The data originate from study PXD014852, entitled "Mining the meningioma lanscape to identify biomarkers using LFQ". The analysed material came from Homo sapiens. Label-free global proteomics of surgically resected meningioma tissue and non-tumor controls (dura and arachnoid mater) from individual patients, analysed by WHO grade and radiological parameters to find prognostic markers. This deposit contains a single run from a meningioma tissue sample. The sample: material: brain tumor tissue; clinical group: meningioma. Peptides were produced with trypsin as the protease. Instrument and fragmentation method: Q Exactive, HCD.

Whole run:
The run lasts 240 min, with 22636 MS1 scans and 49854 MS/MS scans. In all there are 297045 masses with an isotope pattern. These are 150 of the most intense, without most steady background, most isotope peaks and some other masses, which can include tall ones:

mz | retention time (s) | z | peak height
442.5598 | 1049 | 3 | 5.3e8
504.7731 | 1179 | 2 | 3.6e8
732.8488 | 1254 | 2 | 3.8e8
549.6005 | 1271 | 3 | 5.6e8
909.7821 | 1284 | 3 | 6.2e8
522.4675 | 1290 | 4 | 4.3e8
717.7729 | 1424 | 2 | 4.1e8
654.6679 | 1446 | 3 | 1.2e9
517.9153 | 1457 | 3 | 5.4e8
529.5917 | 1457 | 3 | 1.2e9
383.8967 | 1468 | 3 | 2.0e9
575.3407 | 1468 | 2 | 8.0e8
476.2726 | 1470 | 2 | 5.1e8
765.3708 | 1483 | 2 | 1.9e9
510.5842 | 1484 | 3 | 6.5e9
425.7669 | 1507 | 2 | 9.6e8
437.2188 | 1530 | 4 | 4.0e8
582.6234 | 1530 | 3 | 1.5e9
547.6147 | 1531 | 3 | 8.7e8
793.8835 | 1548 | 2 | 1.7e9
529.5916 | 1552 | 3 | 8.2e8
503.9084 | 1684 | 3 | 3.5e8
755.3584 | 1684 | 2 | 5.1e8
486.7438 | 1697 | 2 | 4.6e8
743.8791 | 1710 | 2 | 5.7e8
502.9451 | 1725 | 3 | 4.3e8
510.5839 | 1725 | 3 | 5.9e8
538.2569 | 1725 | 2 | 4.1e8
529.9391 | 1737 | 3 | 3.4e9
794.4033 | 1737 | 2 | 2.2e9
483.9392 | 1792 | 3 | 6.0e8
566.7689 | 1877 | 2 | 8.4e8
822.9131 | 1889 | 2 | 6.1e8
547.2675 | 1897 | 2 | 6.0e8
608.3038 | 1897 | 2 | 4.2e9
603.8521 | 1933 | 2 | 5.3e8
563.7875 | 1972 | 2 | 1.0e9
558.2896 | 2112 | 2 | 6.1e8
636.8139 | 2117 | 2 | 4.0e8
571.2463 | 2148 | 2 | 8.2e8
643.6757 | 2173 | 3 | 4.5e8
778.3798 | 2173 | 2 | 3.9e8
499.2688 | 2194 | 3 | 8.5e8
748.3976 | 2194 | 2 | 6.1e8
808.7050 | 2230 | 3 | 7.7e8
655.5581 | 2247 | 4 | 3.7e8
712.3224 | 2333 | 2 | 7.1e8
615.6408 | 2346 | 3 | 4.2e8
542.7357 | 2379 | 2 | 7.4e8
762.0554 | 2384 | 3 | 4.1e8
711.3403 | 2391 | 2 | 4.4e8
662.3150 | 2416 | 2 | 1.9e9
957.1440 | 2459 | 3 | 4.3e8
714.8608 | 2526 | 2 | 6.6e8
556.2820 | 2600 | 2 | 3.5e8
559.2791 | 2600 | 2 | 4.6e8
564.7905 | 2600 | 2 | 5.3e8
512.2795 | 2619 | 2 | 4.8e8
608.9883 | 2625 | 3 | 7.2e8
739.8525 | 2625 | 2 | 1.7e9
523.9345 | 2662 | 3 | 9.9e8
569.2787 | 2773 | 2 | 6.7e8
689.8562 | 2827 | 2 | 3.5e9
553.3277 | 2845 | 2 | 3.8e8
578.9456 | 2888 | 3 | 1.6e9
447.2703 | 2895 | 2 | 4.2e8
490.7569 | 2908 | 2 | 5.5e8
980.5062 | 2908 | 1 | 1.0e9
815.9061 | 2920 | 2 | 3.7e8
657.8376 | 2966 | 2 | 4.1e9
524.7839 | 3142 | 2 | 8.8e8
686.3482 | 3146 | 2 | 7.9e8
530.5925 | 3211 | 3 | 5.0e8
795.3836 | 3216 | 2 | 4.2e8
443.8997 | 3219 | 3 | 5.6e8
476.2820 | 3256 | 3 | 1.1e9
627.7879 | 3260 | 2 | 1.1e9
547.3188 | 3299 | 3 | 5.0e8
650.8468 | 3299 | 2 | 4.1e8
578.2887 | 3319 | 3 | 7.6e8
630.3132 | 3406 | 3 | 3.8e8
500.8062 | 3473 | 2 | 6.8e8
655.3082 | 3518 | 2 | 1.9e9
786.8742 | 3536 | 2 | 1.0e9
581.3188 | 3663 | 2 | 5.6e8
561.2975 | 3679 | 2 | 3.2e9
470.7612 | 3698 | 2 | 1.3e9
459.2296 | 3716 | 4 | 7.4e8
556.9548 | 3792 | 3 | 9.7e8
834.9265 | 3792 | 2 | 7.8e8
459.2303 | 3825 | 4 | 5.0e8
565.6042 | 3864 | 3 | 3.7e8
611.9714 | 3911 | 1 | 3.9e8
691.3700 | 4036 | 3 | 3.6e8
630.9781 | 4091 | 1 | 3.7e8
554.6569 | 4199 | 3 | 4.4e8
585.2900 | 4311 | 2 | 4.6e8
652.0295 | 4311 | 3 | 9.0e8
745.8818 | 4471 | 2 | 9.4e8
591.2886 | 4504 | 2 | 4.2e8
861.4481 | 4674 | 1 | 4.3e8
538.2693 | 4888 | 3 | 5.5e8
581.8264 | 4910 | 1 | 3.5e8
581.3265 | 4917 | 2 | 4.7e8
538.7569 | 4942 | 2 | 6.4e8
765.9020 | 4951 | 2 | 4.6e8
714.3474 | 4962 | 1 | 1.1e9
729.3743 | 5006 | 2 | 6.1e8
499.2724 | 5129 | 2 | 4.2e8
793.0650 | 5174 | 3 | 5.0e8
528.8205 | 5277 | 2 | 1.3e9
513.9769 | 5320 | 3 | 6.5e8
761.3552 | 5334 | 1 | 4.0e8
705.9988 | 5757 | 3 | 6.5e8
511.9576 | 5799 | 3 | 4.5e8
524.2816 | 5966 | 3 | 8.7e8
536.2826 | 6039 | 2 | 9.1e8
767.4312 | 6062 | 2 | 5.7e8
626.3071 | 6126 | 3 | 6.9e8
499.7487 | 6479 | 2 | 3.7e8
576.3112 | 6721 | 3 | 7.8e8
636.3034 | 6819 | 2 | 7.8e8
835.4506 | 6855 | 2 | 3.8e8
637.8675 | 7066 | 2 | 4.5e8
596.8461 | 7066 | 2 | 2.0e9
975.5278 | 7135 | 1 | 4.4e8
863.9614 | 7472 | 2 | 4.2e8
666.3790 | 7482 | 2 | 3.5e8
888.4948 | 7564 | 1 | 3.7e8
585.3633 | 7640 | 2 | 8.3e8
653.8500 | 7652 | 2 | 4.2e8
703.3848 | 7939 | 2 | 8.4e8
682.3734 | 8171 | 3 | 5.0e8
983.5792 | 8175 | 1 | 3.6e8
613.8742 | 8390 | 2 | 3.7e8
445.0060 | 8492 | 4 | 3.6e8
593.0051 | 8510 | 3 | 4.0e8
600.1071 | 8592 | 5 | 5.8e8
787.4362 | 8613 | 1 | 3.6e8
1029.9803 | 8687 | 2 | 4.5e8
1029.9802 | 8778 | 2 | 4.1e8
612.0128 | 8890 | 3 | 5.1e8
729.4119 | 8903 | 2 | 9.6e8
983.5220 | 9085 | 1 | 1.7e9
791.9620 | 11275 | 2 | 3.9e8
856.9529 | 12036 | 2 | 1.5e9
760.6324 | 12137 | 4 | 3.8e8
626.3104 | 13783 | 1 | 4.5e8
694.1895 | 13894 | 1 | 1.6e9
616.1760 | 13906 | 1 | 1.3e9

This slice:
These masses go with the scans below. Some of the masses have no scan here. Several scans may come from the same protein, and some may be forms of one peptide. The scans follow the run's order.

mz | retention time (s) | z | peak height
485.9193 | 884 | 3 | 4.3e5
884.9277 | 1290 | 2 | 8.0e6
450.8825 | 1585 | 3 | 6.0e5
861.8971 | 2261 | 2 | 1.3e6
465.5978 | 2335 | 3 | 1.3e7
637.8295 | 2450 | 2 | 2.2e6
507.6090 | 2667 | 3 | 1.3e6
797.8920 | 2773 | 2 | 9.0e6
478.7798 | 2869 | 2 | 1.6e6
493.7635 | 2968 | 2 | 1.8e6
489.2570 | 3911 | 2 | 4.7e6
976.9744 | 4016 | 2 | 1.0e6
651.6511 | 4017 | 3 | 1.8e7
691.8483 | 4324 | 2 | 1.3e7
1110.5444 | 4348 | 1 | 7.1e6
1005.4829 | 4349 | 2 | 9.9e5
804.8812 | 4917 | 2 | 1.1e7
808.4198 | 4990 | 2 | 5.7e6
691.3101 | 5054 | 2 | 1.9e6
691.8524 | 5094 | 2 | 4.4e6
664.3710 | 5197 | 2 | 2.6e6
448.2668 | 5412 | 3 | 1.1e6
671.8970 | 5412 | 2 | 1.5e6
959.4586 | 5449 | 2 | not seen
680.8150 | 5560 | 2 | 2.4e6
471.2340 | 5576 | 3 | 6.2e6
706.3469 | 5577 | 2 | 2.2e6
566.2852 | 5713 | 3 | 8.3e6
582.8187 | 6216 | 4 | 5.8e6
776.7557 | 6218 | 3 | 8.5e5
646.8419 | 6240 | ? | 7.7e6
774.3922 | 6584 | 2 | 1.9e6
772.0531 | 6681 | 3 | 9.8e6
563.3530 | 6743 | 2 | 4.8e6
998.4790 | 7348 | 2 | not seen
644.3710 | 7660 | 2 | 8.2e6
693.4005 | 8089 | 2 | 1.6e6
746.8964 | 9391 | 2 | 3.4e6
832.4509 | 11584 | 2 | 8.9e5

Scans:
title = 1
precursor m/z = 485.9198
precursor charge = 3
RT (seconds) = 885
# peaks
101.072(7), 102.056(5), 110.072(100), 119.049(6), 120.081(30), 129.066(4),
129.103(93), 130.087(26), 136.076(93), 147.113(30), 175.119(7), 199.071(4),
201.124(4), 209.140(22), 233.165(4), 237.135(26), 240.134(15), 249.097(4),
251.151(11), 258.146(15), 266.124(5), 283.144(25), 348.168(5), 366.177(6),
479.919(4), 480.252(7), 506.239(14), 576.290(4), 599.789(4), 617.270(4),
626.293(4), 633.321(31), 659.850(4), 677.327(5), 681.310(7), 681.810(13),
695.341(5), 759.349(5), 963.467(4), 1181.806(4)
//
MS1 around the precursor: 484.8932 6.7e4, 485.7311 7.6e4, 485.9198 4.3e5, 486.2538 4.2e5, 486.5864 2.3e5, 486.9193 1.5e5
Peptide call: HVELSEKGEATQK - 99%
Peak identities:
H immonium 110.072
y1-H2O 129.103
y6 633.321
y1 147.113
b2 237.135
y1-NH3 130.087
a2 209.140
b4++ 240.134
y2-NH3 258.146
Q immonium 101.072
prec-NH3+++ 480.252
b3 366.177
E immonium 102.056
b6 695.341
b6++ 348.168
b6-H2O 677.327
internal LS 201.124
y12++ 659.850
prec-H2O+++ 479.919
y5 576.290

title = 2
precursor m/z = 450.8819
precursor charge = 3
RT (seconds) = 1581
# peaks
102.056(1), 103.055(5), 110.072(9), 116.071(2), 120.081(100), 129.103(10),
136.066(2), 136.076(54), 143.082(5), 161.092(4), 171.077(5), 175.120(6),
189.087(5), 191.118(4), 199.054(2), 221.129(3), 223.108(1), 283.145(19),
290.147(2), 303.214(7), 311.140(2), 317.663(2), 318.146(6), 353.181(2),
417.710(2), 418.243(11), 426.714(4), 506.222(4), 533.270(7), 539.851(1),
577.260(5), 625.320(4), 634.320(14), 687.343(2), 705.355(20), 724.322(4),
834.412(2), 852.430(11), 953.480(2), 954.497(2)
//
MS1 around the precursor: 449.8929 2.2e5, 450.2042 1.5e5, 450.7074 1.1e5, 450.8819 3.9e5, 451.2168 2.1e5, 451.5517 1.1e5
Peptide call: FYSTFATDDRK - 99%
Peak identities:
F immonium 120.081
Y immonium 136.076
y6 705.355
a2 283.145
y5 634.320
y3 418.243
y7 852.430
y1-H2O 129.103
y2 303.214
y4 533.270
internal ST-H2O 171.077
internal ST 189.087
y7++ 426.714
internal ST-CO 161.092
b2 311.140
y6++ 353.181
y8 953.480
y7-H2O++ 417.710
y5++ 317.663
y6-H2O 687.343
y7-H2O 834.412

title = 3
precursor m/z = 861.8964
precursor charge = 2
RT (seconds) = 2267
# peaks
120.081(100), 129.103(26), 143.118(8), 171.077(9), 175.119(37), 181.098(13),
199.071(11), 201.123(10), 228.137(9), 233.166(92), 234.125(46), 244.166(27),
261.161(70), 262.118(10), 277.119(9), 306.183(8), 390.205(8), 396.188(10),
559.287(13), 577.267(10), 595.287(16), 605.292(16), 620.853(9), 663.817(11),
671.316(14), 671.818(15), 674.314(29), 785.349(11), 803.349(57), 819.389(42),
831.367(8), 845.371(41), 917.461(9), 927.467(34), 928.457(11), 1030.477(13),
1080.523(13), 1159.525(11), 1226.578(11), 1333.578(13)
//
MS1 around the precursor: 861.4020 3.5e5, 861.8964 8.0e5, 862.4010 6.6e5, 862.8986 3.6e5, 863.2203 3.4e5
Peptide call: LFESSENIEDSNNPK - 99%
Peak identities:
F immonium 120.081
a2 233.166
b2 261.161
y7 803.349
y6 674.314
y2 244.166
y1-H2O 129.103
y12 1333.578
y5 559.287
y9 1030.477
y7-H2O 785.349
y10 1159.525
internal FE 277.119
internal NI 228.137
b3 390.205

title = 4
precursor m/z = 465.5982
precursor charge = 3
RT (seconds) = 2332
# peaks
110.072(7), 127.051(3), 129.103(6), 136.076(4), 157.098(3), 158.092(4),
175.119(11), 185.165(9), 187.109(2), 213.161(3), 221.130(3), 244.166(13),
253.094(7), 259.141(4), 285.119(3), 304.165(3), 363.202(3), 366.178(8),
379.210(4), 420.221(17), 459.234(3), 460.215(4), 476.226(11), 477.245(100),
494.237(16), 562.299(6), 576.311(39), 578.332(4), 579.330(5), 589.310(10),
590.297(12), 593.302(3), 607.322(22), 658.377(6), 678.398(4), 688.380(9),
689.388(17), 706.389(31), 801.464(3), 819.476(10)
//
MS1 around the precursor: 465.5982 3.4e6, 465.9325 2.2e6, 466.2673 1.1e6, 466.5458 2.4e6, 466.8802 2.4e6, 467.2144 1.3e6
Peptide call: QIHDLVLVGGSTR - 50%; or QIHDIVLVGGSTR - 50%
The sequence fits with Ile and with Leu.
Peak identities for the leading candidate:
y5 477.245
y6 576.311
b6 706.389
b5 607.322
y4 420.221
b4 494.237
b5-NH3 590.297
b4-H2O 476.226
y1 175.119
b7 819.476
b5-H2O 589.310
b6-H2O 688.380
internal LV-CO 185.165
internal IHD 366.178
internal HD 253.094
H immonium 110.072
internal VG-CO 129.103
a5 579.330
y1-NH3 158.092
y5-NH3 460.215
b3 379.210
y2-NH3 259.141
a6 678.398
b7-H2O 801.464
y3 363.202
b5++ 304.165
internal VG 157.098
internal LV 213.161
y5-H2O 459.234

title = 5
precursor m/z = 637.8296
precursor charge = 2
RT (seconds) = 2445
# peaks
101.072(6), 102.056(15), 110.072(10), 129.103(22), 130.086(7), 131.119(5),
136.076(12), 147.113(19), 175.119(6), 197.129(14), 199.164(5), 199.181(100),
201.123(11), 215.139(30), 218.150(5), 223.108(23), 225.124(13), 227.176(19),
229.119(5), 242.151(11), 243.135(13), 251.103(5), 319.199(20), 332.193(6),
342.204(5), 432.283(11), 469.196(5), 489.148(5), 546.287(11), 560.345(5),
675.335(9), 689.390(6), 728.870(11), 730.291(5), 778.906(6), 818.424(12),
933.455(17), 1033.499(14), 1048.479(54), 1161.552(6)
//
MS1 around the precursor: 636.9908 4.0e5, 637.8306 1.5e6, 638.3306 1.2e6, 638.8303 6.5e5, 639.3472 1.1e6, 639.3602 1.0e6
Peptide call: LLDDEEQLTAK - 99%
Peak identities:
a2 199.181
y9 1048.479
internal LT 215.139
y1-H2O 129.103
y3 319.199
b2 227.176
y1 147.113
y8 933.455
E immonium 102.056
internal LT-H2O 197.129
y7 818.424
internal QL 242.151
y4 432.283
y2-NH3 201.123
y1-NH3 130.086
y6 689.390
Q immonium 101.072
y2 218.150
internal DDEE 489.148
b3 342.204
y5 560.345
internal LD 229.119

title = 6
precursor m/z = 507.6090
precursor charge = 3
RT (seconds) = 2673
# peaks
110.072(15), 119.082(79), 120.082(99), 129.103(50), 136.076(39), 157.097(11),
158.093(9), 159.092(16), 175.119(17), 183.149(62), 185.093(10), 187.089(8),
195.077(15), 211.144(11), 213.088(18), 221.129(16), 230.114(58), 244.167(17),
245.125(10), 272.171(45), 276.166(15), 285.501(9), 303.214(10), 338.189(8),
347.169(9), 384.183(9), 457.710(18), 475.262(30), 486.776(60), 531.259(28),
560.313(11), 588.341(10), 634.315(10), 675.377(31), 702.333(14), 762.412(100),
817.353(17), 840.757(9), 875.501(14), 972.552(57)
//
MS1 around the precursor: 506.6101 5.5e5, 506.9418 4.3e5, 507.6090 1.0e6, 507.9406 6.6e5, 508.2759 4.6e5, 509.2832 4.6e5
Peptide call: TQATFPISSLGDRK - 99%
Peak identities:
y7 762.412
F immonium 120.082
internal PI-CO 183.149
y9++ 486.776
b2 230.114
y9 972.552
y1-H2O 129.103
y6 675.377
y4 475.262
b5-H2O 531.259
b2-NH3 213.088
y8 875.501
y10++ 560.313
internal PI 211.144
y2 303.214
y5 588.341
b4-H2O 384.183
y6++ 338.189

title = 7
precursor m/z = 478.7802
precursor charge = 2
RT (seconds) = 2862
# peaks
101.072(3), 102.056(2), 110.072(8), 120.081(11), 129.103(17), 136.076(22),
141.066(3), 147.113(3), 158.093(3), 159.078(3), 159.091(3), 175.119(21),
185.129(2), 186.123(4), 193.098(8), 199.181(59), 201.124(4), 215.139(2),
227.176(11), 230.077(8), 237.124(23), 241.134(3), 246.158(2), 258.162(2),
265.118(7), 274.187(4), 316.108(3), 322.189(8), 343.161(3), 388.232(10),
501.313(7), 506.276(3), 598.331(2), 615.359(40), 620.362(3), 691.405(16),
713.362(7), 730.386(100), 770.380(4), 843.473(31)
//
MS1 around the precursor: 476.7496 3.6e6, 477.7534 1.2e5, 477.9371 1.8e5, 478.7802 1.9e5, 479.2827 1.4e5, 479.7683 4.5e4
Peptide call: LLDNLNVR - 99%
Peak identities:
y6 730.386
a2 199.181
y5 615.359
y7 843.473
y1 175.119
b2 227.176
y3 388.232
internal DN 230.077
y4 501.313
y6-NH3 713.362
y2 274.187
y1-NH3 158.093
internal LDN 343.161
y5-NH3 598.331

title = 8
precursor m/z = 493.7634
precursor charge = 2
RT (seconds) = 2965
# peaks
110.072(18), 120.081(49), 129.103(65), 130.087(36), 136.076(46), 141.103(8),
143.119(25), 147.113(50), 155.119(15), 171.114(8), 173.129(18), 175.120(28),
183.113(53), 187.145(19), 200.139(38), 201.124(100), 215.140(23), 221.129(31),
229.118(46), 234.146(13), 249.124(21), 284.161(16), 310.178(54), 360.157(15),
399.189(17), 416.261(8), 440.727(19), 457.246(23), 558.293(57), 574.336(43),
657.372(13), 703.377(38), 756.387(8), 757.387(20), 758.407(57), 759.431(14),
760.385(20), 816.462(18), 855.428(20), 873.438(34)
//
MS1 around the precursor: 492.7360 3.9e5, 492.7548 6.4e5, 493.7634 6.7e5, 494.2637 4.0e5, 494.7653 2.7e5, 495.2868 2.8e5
Peptide call: LDTVTFYK - 99%
Peak identities:
a2 201.124
y1-H2O 129.103
y6 758.407
y4 558.293
y2 310.178
y1 147.113
F immonium 120.081
b2 229.118
Y immonium 136.076
y1-NH3 130.087
y7 873.438
internal TF-CO 221.129
y3 457.246
internal TF 249.124
y7-H2O 855.428

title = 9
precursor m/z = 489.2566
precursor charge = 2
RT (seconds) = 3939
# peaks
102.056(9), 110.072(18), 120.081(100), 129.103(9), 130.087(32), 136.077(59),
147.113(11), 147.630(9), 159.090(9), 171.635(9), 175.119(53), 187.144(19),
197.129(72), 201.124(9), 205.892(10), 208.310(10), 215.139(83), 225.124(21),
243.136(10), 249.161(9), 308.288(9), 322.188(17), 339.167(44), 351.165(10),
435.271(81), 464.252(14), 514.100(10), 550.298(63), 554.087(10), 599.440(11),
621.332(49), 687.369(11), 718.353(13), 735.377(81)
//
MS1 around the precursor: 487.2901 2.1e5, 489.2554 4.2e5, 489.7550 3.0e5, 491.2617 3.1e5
Peptide call: ELNADLFR - 99%
Peak identities:
F immonium 120.081
a2 215.139
y3 435.271
y6 735.377
y4 550.298
y1 175.119
y5 621.332
b3-H2O 339.167
b2-H2O 225.124
y2 322.188
y6-NH3 718.353
b2 243.136
a1 102.056

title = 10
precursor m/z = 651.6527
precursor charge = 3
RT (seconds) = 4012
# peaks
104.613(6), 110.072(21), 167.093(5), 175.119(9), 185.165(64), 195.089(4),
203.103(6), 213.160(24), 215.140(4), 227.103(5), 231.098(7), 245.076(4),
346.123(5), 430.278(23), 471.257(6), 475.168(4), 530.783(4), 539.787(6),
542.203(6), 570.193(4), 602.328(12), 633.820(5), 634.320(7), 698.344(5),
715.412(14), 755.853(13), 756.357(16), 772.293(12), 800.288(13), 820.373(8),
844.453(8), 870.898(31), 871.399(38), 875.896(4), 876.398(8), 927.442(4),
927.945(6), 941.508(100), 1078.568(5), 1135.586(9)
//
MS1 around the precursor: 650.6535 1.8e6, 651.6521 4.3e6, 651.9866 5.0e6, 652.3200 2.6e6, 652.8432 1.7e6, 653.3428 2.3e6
Peptide call: VLTEDEMGHPEIGDAIAR - 99%
Peak identities:
y9 941.508
a2 185.165
y16++ isotope 871.399
y16++ 870.898
b2 213.160
y4 430.278
H immonium 110.072
y14++ isotope 756.357
y7 715.412
y14++ 755.853
y6 602.328
y1 175.119
y11 1135.586
y15++ 820.373
y8 844.453
internal TE 231.098
y12++ isotope 634.320
y9++ 471.257
internal TE-CO 203.103
y10++ 539.787
y17++ isotope 927.945
y12++ 633.820
internal GH-CO 167.093
y10 1078.568
internal PE 227.103
internal TED 346.123
y13++ 698.344
internal GH 195.089
internal ED 245.076
internal LT 215.140
internal TEDE 475.168
y17++ 927.442
y10-H2O++ 530.783

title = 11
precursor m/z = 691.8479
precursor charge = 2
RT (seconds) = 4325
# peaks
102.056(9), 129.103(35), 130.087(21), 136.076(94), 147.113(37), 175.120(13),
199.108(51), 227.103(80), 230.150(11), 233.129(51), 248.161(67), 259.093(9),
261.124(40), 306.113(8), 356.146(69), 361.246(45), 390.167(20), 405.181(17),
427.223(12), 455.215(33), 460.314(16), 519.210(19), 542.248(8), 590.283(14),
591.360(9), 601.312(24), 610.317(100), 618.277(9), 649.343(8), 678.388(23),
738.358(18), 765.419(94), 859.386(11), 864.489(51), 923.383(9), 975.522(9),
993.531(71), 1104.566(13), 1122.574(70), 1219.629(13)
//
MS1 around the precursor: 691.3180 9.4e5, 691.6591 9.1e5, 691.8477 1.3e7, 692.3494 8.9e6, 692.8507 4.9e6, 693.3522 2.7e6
Peptide call: YPEEVSSMVLTK - 99%
Peak identities:
y11++ 610.317
Y immonium 136.076
y7 765.419
internal PE 227.103
y9 993.531
y10 1122.574
internal PEE 356.146
y2 248.161
a2 233.129
internal PE-CO 199.108
y8 864.489
y3 361.246
b2 261.124
y1 147.113
y1-H2O 129.103
internal PEEV 455.215
y11-H2O++ 601.312
y6 678.388
y1-NH3 130.087
b3 390.167
b4 519.210
internal VSSM 405.181
y4 460.314
a5 590.283
y10-H2O 1104.566
y11 1219.629
y2-H2O 230.150
b5 618.277
y9-H2O 975.522
internal EE 259.093
E immonium 102.056
b8 923.383
y5 591.360
internal PEEVS 542.248
internal SSM 306.113

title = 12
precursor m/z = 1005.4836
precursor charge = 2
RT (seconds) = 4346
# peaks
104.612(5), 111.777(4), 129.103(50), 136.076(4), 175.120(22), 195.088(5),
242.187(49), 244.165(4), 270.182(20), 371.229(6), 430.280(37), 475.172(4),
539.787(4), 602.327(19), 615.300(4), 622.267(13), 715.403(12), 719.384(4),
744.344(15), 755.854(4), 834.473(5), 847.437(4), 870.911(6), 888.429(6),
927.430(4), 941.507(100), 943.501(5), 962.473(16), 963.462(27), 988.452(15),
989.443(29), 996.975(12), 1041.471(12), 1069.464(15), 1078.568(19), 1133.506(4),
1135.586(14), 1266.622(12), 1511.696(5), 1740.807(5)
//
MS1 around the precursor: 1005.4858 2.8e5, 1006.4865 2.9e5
Compared with scan 10, this peptide measures about 57.02 Da heavier. Recurring here: that scan's y1, y4, y6, y9, y10, y10++, y11 and y14++. Moved by the same mass: that scan's b2 to 270.182.
Peptide call: [Carbamidomethyl]-VLTEDEMGHPEIGDAIAR - 75%
Peak identities:
y9 941.507
a1 129.103
a2 242.187
y4 430.280
y1 175.120
b2 270.182
y10 1078.568
y6 602.327
b6 744.344
b9 1069.464
y11 1135.586
y12 1266.622
a9 1041.471
prec-NH3++ 996.975
b3 371.229
y16 1740.807
internal GH 195.088
y14++ 755.854
y10++ 539.787
b5 615.300

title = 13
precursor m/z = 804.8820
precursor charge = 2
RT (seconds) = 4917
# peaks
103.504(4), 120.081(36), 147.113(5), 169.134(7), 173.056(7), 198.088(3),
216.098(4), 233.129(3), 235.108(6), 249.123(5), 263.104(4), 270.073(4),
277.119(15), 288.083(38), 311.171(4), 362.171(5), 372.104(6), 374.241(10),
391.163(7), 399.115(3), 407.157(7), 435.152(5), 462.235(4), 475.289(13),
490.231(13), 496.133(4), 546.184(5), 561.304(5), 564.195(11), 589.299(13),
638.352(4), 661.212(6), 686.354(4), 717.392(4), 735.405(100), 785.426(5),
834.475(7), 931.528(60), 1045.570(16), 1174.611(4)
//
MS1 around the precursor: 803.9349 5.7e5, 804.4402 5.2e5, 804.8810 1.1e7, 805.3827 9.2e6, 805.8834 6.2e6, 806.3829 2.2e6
Peptide call: DGDFENPVPYTGAVK - 99%
Peak identities:
y7 735.405
y9 931.528
b3 288.083
F immonium 120.081
y10 1045.570
internal FE 277.119
internal PYTGA 490.231
y5 475.289
internal PYTGAV 589.299
b5 564.195
y4 374.241
a4 407.157
b2 173.056
internal FEN 391.163
y8 834.475
internal DF-CO 235.108
b6-NH3 661.212
internal FE-CO 249.123
b4 435.152
b5-H2O 546.184
y1 147.113
internal PYT 362.171
internal NPV 311.171
y7-H2O 717.392
y11 1174.611
internal DF 263.104
y6 638.352
b3-H2O 270.073

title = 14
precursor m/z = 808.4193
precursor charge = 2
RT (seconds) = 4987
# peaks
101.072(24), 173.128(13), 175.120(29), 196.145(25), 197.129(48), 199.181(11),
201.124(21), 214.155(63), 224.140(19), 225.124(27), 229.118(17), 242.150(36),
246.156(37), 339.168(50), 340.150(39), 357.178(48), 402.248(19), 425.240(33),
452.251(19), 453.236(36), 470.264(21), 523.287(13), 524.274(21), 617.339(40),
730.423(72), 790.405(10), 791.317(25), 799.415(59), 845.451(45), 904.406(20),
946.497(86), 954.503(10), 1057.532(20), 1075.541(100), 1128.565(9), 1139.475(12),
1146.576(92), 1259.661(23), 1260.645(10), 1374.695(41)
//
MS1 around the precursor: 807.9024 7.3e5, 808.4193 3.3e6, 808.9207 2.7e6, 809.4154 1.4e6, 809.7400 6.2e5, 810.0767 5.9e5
Peptide call: QLDLAETDLSQGVAR - 99%
Peak identities:
y10 1075.541
y11 1146.576
y9 946.497
y7 730.423
a2 214.155
prec-H2O++ 799.415
b3-H2O 339.168
b3 357.178
y8 845.451
y13 1374.695
y6 617.339
b3-NH3 340.150
y2 246.156
b2 242.150
b4-NH3 453.236
y1 175.120
b2-NH3 225.124
a1 101.072
y12 1259.661
internal LS 201.124
b5-NH3 524.274
b4 470.264
y10-H2O 1057.532
b4-H2O 452.251
y4 402.248
b2-H2O 224.140
internal LD 229.118
internal LS-CO 173.128
b5-H2O 523.287
y11-H2O 1128.565

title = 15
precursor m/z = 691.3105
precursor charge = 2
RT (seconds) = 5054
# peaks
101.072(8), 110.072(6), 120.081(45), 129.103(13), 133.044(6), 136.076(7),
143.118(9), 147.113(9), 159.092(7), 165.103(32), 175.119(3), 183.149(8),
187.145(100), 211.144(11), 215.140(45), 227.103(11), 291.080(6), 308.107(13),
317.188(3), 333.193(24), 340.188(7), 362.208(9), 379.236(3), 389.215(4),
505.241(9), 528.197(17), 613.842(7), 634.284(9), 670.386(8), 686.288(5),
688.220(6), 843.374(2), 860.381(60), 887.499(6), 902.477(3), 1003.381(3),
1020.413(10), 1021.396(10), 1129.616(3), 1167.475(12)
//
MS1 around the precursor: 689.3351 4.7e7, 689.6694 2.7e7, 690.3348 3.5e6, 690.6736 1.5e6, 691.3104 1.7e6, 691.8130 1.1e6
Peptide call: TLFC[Carbamidomethyl]PEEGDWK - 99%
Peak identities:
a2 187.145
y7 860.381
F immonium 120.081
b2 215.140
y2 333.193
internal PEEGD 528.197
y1-H2O 129.103
internal FC[Carbamidomethyl] 308.107
y9 1167.475
internal PE 227.103
y8 1020.413
b3 362.208
y4 505.241
y1 147.113
y5 634.284
W immonium 159.092
C(cam) immonium 133.044
y8-NH3 1003.381

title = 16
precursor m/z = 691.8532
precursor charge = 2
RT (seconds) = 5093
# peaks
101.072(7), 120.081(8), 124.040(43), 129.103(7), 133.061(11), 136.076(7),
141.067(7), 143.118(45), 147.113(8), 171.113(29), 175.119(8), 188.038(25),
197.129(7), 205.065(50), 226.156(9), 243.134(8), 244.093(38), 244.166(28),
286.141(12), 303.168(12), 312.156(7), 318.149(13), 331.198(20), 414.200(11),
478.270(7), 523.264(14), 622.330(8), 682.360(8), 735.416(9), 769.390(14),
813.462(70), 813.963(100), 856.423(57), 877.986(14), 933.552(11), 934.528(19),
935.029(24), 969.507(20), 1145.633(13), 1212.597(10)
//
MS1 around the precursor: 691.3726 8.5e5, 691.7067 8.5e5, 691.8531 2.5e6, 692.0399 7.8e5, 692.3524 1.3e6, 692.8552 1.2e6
Peptide call: AVDQISSGFFSPK - 99%
Peak identities:
y8 856.423
a2 143.118
b2 171.113
y2 244.166
y3 331.198
y9 969.507
y7 769.390
b3 286.141
b4 414.200
y11 1212.597
y2-H2O 226.156
y6 682.360
y1 147.113
F immonium 120.081
y4 478.270
y1-H2O 129.103
Q immonium 101.072

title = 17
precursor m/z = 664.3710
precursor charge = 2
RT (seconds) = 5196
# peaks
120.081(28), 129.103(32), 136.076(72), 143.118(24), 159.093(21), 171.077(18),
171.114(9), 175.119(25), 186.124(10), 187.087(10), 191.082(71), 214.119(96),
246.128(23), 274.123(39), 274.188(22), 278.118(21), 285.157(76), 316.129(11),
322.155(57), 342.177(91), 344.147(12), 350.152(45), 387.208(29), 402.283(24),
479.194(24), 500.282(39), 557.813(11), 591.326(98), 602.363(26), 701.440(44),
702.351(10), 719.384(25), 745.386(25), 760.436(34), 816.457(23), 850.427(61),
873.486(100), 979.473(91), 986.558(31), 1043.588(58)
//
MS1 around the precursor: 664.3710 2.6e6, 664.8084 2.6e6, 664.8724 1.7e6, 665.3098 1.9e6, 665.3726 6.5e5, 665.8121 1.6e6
Peptide call: [Carbamyl]-GLAGLGDVAEVRK - 75%
Peak identities:
y8 873.486
b12++ 591.326
b2 214.119
b4 342.177
b3 285.157
y10 1043.588
y6 701.440
y1-H2O 129.103
y9 986.558
y5 602.363
y3 402.283
internal GL-CO 143.118
y7 816.457
y11++ 557.813
a2 186.124
internal GL 171.114

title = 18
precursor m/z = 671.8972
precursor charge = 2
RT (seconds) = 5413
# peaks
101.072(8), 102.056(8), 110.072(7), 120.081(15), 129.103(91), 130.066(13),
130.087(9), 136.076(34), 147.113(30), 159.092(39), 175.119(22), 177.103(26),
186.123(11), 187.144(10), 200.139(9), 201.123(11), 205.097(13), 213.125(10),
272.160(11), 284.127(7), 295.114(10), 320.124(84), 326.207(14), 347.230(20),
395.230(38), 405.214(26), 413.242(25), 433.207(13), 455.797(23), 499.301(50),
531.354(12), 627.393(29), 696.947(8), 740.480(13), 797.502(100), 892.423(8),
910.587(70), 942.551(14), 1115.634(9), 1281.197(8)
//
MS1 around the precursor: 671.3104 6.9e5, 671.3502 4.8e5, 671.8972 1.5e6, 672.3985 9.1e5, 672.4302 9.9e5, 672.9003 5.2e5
Peptide call: GFDILGIKPVQR - 99%
Peak identities:
y7 797.502
b3 320.124
y8 910.587
y4 499.301
y5 627.393
a4 405.214
a2 177.103
y8++ 455.797
y1 175.119
F immonium 120.081
b4 433.207
b2 205.097
y6 740.480
Q immonium 101.072

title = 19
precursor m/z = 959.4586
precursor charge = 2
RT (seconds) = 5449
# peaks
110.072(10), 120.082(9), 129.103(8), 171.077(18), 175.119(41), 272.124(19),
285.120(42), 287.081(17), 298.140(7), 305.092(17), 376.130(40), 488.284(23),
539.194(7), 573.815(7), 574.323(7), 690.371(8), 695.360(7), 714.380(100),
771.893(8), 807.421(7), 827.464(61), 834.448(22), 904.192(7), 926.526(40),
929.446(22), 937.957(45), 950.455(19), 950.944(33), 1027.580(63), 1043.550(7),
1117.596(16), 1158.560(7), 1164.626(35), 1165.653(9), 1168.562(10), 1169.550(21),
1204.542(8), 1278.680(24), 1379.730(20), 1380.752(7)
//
Peptide call: [Carbamyl]-TC[Carbamidomethyl]AYTNHTVLPEALER - 90%
Peak identities:
y6 714.380
y9 1027.580
y7 827.464
y1 175.119
b3 376.130
y8 926.526
prec-NH3++ 950.944
y11 1278.680
y4 488.284
y12 1379.730
prec-H2O++ 950.455
b2-H2O 287.081
b2 305.092
H immonium 110.072
b10 1204.542
y13++ 771.893
y12++ 690.371
y14++ 807.421
b4 539.194
internal PEA 298.140
y10-H2O++ 573.815

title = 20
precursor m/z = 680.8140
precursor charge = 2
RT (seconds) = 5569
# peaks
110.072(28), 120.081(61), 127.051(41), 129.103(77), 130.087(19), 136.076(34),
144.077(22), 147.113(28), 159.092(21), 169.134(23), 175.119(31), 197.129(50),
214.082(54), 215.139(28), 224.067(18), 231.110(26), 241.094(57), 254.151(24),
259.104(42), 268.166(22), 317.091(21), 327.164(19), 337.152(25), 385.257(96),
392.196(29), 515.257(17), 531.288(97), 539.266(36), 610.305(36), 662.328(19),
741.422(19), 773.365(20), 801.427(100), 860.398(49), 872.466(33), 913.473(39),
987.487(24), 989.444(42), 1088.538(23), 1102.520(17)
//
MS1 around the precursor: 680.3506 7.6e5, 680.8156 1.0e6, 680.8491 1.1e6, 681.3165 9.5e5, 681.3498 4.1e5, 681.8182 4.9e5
Peptide call: [Carbamidomethyl]-NSLESYAFNMK - 65%
Peak identities:
y1-H2O 129.103
F immonium 120.081
b2-H2O 241.094
y7 860.398
b2 259.104
y8 989.444
y4 539.266
y5 610.305
Y immonium 136.076
y3 392.196
y1 147.113
a2 231.110
a1 144.077
y6 773.365
y1-NH3 130.087
y9 1102.520

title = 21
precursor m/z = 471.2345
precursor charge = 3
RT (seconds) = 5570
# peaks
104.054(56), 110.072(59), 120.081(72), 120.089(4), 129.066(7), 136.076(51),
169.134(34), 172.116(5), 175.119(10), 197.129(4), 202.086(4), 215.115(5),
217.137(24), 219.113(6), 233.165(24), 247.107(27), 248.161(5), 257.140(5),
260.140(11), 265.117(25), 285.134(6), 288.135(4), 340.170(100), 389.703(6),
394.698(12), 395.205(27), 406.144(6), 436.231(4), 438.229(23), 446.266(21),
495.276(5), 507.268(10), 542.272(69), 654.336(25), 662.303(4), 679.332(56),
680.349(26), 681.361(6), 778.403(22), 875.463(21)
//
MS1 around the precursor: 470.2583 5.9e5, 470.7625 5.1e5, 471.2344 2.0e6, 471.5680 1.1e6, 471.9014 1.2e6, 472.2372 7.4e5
Peptide call: EYMLPVHFYGR - 99%
Peak identities:
y5++ 340.170
F immonium 120.081
y4 542.272
H immonium 110.072
y5 679.332
M immonium 104.054
Y immonium 136.076
internal PV-CO 169.134
y3 395.205
a2 265.117
y7++ 438.229
y6 778.403
y7 875.463
y1 175.119
b3-H2O 406.144
internal HF 285.134
y6++ 389.703
internal HF-CO 257.140
y2-NH3 215.115
internal PV 197.129
y5-NH3 662.303

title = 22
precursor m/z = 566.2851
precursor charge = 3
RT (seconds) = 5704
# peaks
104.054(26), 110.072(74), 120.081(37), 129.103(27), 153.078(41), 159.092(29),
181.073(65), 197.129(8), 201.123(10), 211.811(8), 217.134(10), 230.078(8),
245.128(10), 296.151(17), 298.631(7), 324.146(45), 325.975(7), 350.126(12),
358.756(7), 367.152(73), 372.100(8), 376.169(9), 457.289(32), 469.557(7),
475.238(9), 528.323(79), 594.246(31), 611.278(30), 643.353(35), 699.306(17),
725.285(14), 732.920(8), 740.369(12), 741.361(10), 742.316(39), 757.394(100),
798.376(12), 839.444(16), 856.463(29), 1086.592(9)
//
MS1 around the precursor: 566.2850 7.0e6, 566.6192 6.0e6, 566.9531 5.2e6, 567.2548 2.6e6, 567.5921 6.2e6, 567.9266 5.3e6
Peptide call: [Carbamyl]-HWPFMVVNDAGRPK - 85%
Peak identities:
y7 757.394
y5 528.323
H immonium 110.072
b2 367.152
b1 181.073
a1 153.078
b5 742.316
F immonium 120.081
y6 643.353
y4 457.289
b4 611.278
y8 856.463
W immonium 159.092
y1-H2O 129.103
M immonium 104.054
y8-NH3 839.444
y7-NH3 740.369
internal PF-CO 217.134
internal PF 245.128
internal PFM 376.169
y10 1086.592
internal PFMV 475.238
internal ND 230.078

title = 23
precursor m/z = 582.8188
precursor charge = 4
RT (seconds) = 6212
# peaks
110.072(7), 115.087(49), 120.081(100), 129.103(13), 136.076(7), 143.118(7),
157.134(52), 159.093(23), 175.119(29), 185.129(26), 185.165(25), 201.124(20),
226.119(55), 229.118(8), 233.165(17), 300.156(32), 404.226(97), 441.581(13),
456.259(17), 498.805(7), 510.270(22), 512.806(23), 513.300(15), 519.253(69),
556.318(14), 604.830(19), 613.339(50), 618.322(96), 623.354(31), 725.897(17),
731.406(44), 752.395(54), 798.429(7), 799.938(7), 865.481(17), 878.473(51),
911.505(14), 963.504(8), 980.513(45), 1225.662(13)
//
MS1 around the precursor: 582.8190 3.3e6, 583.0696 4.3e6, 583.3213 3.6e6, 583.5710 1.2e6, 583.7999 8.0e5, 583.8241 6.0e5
Peptide call: WKRPTELLSNPQFIVDGATR - 99%
Peak identities:
F immonium 120.081
y4 404.226
y6 618.322
y5 519.253
internal PQ 226.119
y8 878.473
b10++ 613.339
y7 731.406
y1 175.119
b8++ 512.806
W immonium 159.093
internal LS 201.124
b10-NH3++ 604.830
b7++ 456.259
b12++ 725.897
b9++ 556.318
b7 911.505
b11+++ 441.581
b10 1225.662
b6 798.429

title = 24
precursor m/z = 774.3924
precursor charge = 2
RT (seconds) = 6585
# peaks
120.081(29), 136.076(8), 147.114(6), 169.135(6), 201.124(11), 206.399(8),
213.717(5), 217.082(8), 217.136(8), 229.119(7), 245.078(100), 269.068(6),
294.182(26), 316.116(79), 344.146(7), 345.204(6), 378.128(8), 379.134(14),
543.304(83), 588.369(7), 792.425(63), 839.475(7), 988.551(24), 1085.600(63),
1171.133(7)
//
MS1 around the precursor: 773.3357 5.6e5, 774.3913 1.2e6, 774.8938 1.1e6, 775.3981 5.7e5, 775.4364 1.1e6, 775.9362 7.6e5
Peptide call: DEAFPPVPQSLGYK - 90%
Peak identities:
b2 245.078
y10++ 543.304
b3 316.116
y10 1085.600
y7 792.425
F immonium 120.081
internal PPV 294.182
y9 988.551
internal SL 201.124
Y immonium 136.076
a2 217.082
y1 147.114

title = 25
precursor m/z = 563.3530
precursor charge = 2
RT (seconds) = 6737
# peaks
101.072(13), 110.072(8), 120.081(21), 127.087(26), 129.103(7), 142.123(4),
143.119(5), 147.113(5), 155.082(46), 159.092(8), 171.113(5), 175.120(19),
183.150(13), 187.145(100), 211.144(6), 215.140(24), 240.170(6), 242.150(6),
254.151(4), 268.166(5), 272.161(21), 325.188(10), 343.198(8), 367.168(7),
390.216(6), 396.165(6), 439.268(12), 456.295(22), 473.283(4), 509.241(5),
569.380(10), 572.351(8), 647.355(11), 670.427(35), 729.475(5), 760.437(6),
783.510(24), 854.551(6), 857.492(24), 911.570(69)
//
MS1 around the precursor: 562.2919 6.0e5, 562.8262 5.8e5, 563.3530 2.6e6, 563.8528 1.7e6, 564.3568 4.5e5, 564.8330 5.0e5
Peptide call: TLGALTLPLAR - 99%
Peak identities:
a2 187.145
y9 911.570
b2 215.140
y7 783.510
y4 456.295
b3 272.161
y1 175.120
internal LP-CO 183.150
y4-NH3 439.268
y5 569.380
b4-H2O 325.188
b4 343.198
internal LP 211.144
y8 854.551
internal LGA 242.150
internal LG 171.113
internal LG-CO 143.119
b3-H2O 254.151

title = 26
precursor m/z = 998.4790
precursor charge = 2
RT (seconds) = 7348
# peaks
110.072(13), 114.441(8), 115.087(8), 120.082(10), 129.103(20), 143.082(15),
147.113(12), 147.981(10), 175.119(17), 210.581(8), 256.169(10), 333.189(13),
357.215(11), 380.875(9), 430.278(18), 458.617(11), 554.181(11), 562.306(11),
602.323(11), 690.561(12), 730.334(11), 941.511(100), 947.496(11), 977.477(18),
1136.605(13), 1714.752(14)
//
Peptide call: [Carbamyl]-VLTEDEMGHPEIGDAIAR - 40%
Peak identities:
y9 941.511
y4 430.278
y1 175.119
b1 143.082
H immonium 110.072
y6 602.323
b3 357.215
b6 730.334
b2 256.169
a1 115.087

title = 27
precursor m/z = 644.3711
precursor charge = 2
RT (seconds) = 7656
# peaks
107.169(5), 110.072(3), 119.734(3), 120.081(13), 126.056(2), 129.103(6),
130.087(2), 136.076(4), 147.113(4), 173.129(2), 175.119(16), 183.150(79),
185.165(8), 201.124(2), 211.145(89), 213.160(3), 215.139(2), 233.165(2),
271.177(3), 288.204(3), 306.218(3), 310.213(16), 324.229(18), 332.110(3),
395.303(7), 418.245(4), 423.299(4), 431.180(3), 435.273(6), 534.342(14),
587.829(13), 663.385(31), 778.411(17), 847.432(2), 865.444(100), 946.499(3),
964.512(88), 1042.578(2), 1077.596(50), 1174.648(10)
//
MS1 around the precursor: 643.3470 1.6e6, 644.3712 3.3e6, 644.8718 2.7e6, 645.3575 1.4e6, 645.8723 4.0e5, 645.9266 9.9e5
Peptide call: LPLVSDEVFIR - 99%
Peak identities:
y7 865.444
b2 211.145
y8 964.512
a2 183.150
y9 1077.596
y5 663.385
b3 324.229
y6 778.411
y1 175.119
internal PLV 310.213
y4 534.342
y10++ 587.829
F immonium 120.081
y10 1174.648
internal LV-CO 185.165
a4 395.303
y3 435.273
y3-NH3 418.245
b4 423.299
y8-H2O 946.499
internal VSDE 431.180
internal SDE 332.110
y2 288.204
b3-H2O 306.218
y2-NH3 271.177
internal LV 213.160
y7-H2O 847.432

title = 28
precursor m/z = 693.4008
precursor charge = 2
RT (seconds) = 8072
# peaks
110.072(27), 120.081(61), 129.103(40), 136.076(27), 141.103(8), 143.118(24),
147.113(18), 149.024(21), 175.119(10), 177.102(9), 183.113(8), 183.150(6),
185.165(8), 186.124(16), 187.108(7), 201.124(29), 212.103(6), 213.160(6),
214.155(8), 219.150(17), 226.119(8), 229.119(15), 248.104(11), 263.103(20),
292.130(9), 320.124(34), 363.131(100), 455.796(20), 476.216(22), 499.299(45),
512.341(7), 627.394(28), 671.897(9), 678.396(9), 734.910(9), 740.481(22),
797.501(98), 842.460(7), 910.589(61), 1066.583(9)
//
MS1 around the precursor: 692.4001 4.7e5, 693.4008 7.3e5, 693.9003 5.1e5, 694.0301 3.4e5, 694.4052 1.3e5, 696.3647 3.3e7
Compared with scan 18, this peptide measures about 43.01 Da heavier. Recurring here: scan 18's y1, y4, y5, y6, y7, y8 and y8++. Shifted by that mass: scan 18's b2 to 248.104, b3 to 363.131, b4 to 476.216.
Peptide call: [Carbamyl]-GFDILGIKPVQR - 85%
Peak identities:
b3 363.131
y7 797.501
F immonium 120.081
y8 910.589
y4 499.299
internal DI-CO 201.124
y5 627.394
y6 740.481
b4 476.216
y8++ 455.796
internal FD 263.103
internal DI 229.119
b2 248.104
y1 175.119
y9++ 512.341

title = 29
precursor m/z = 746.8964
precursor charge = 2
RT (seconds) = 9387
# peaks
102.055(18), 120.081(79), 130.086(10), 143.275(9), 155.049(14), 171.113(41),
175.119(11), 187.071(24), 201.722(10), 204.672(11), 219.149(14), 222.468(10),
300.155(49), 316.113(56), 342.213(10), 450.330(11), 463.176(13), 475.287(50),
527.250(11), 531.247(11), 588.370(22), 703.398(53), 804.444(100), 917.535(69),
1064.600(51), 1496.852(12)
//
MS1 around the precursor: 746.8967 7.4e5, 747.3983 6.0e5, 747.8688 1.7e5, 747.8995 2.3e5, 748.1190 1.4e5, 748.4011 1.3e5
Peptide call: IGEEFLTDLSQLK - 99%
Peak identities:
y7 804.444
F immonium 120.081
y8 917.535
internal GEE 316.113
y6 703.398
y9 1064.600
y4 475.287
b3 300.155
b2 171.113
internal GE 187.071
y5 588.370
E immonium 102.055
y1-NH3 130.086

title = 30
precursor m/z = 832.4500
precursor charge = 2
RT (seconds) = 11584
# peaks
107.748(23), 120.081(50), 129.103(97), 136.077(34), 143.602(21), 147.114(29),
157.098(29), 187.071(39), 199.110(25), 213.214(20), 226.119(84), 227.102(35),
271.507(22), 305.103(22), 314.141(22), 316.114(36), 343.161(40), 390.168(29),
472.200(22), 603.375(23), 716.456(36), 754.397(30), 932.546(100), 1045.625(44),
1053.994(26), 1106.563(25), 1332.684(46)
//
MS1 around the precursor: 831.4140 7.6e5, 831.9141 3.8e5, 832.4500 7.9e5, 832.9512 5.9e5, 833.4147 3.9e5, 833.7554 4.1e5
Peptide call: [Carbamyl]-IGEEFLTDLSQLKK - 90%
Peak identities:
y8 932.546
a1 129.103
F immonium 120.081
y9 1045.625
b3 343.161
internal GE 187.071
y6 716.456
internal GEE 316.114
y13++ 754.397
y1 147.114
b1 157.098
y5 603.375
b4 472.200

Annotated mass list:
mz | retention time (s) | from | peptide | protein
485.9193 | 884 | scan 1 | HVELSEKGEATQK | EEA1
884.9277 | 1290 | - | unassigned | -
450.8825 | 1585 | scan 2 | FYSTFATDDRK | ECHS1
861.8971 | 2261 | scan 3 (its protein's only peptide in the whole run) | LFESSENIEDSNNPK | EVI2B (rests on one peptide)
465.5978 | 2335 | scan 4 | QIHDLVLVGGSTR (I or L uncertain) | HSPA8 (or a close relative)
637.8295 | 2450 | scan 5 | LLDDEEQLTAK | ESYT1
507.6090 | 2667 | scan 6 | TQATFPISSLGDRK | EPB42
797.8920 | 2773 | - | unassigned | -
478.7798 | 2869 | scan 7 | LLDNLNVR | DDOST
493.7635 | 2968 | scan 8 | LDTVTFYK | ERP29
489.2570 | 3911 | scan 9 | ELNADLFR | HSPA8 (or a close relative)
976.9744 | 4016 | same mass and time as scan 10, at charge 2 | VLTEDEMGHPEIGDAIAR | FDPS
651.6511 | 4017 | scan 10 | VLTEDEMGHPEIGDAIAR | FDPS
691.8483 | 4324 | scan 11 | YPEEVSSMVLTK | HSPA8
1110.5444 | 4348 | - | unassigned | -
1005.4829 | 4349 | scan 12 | [Carbamidomethyl]-VLTEDEMGHPEIGDAIAR (uncertain) | FDPS, if the peptide is right
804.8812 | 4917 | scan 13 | DGDFENPVPYTGAVK | ERP29
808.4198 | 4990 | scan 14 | QLDLAETDLSQGVAR | ESYT1
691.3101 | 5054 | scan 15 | TLFC[Carbamidomethyl]PEEGDWK | MAP1B
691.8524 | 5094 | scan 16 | AVDQISSGFFSPK | PYGB
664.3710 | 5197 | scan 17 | [Carbamyl]-GLAGLGDVAEVRK (uncertain) | PYGB, if the peptide is right
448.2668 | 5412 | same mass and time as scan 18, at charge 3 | GFDILGIKPVQR | RARS1
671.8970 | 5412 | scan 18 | GFDILGIKPVQR | RARS1
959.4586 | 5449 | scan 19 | [Carbamyl]-TC[Carbamidomethyl]AYTNHTVLPEALER | PYGB (or a close relative)
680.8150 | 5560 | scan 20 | [Carbamidomethyl]-NSLESYAFNMK (uncertain) | HSPA8, if the peptide is right
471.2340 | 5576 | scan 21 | EYMLPVHFYGR | PYGB
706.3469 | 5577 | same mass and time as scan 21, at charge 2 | EYMLPVHFYGR | PYGB
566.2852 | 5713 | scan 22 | [Carbamyl]-HWPFMVVNDAGRPK | HSPA8
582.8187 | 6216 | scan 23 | WKRPTELLSNPQFIVDGATR | CAPN1
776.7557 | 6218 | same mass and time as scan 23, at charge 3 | WKRPTELLSNPQFIVDGATR | CAPN1
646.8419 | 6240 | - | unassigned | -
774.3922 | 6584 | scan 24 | DEAFPPVPQSLGYK | CAPN1
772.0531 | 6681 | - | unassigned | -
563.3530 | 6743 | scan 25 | TLGALTLPLAR | ESYT1
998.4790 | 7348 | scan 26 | [Carbamyl]-VLTEDEMGHPEIGDAIAR (only a guess) | FDPS, if the peptide is right
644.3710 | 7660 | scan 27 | LPLVSDEVFIR | PYGB
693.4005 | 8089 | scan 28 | [Carbamyl]-GFDILGIKPVQR | RARS1
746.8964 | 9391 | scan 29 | IGEEFLTDLSQLK | PYGB
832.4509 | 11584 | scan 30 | [Carbamyl]-IGEEFLTDLSQLKK | PYGB

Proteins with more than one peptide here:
- Scans 4, 9, 11 and 22: 4 peptides of Heat shock cognate 71 kDa protein (HSPA8, P11142). These scans cover residues 89-102, 115-126, 304-311 and 330-342 of its 646 residues. 2 of the peptides could also come from a close relative. Scan 20 may belong here too.
- Scans 5, 14 and 25: 3 peptides of Extended synaptotagmin-1 (ESYT1, Q9BSJ8). These scans cover residues 108-118, 553-563 and 1077-1091 of its 1104 residues.
- Scans 8 and 13: 2 peptides of Endoplasmic reticulum resident protein 29 (ERP29, P30040). These scans cover residues 41-48 and 123-137 of its 261 residues.
- Scans 16, 19, 21, 27, 29 and 30: 6 peptides of Glycogen phosphorylase, brain form (PYGB, P11216). These scans cover residues 196-206, 372-387, 508-521, 523-533 and 742-754 of its 843 residues. 1 of the peptides could also come from a close relative. Scan 17 may belong here too.
- Scans 23 and 24: 2 peptides of Calpain-1 catalytic subunit (CAPN1, P07384). These scans cover residues 58-71 and 85-104 of its 714 residues.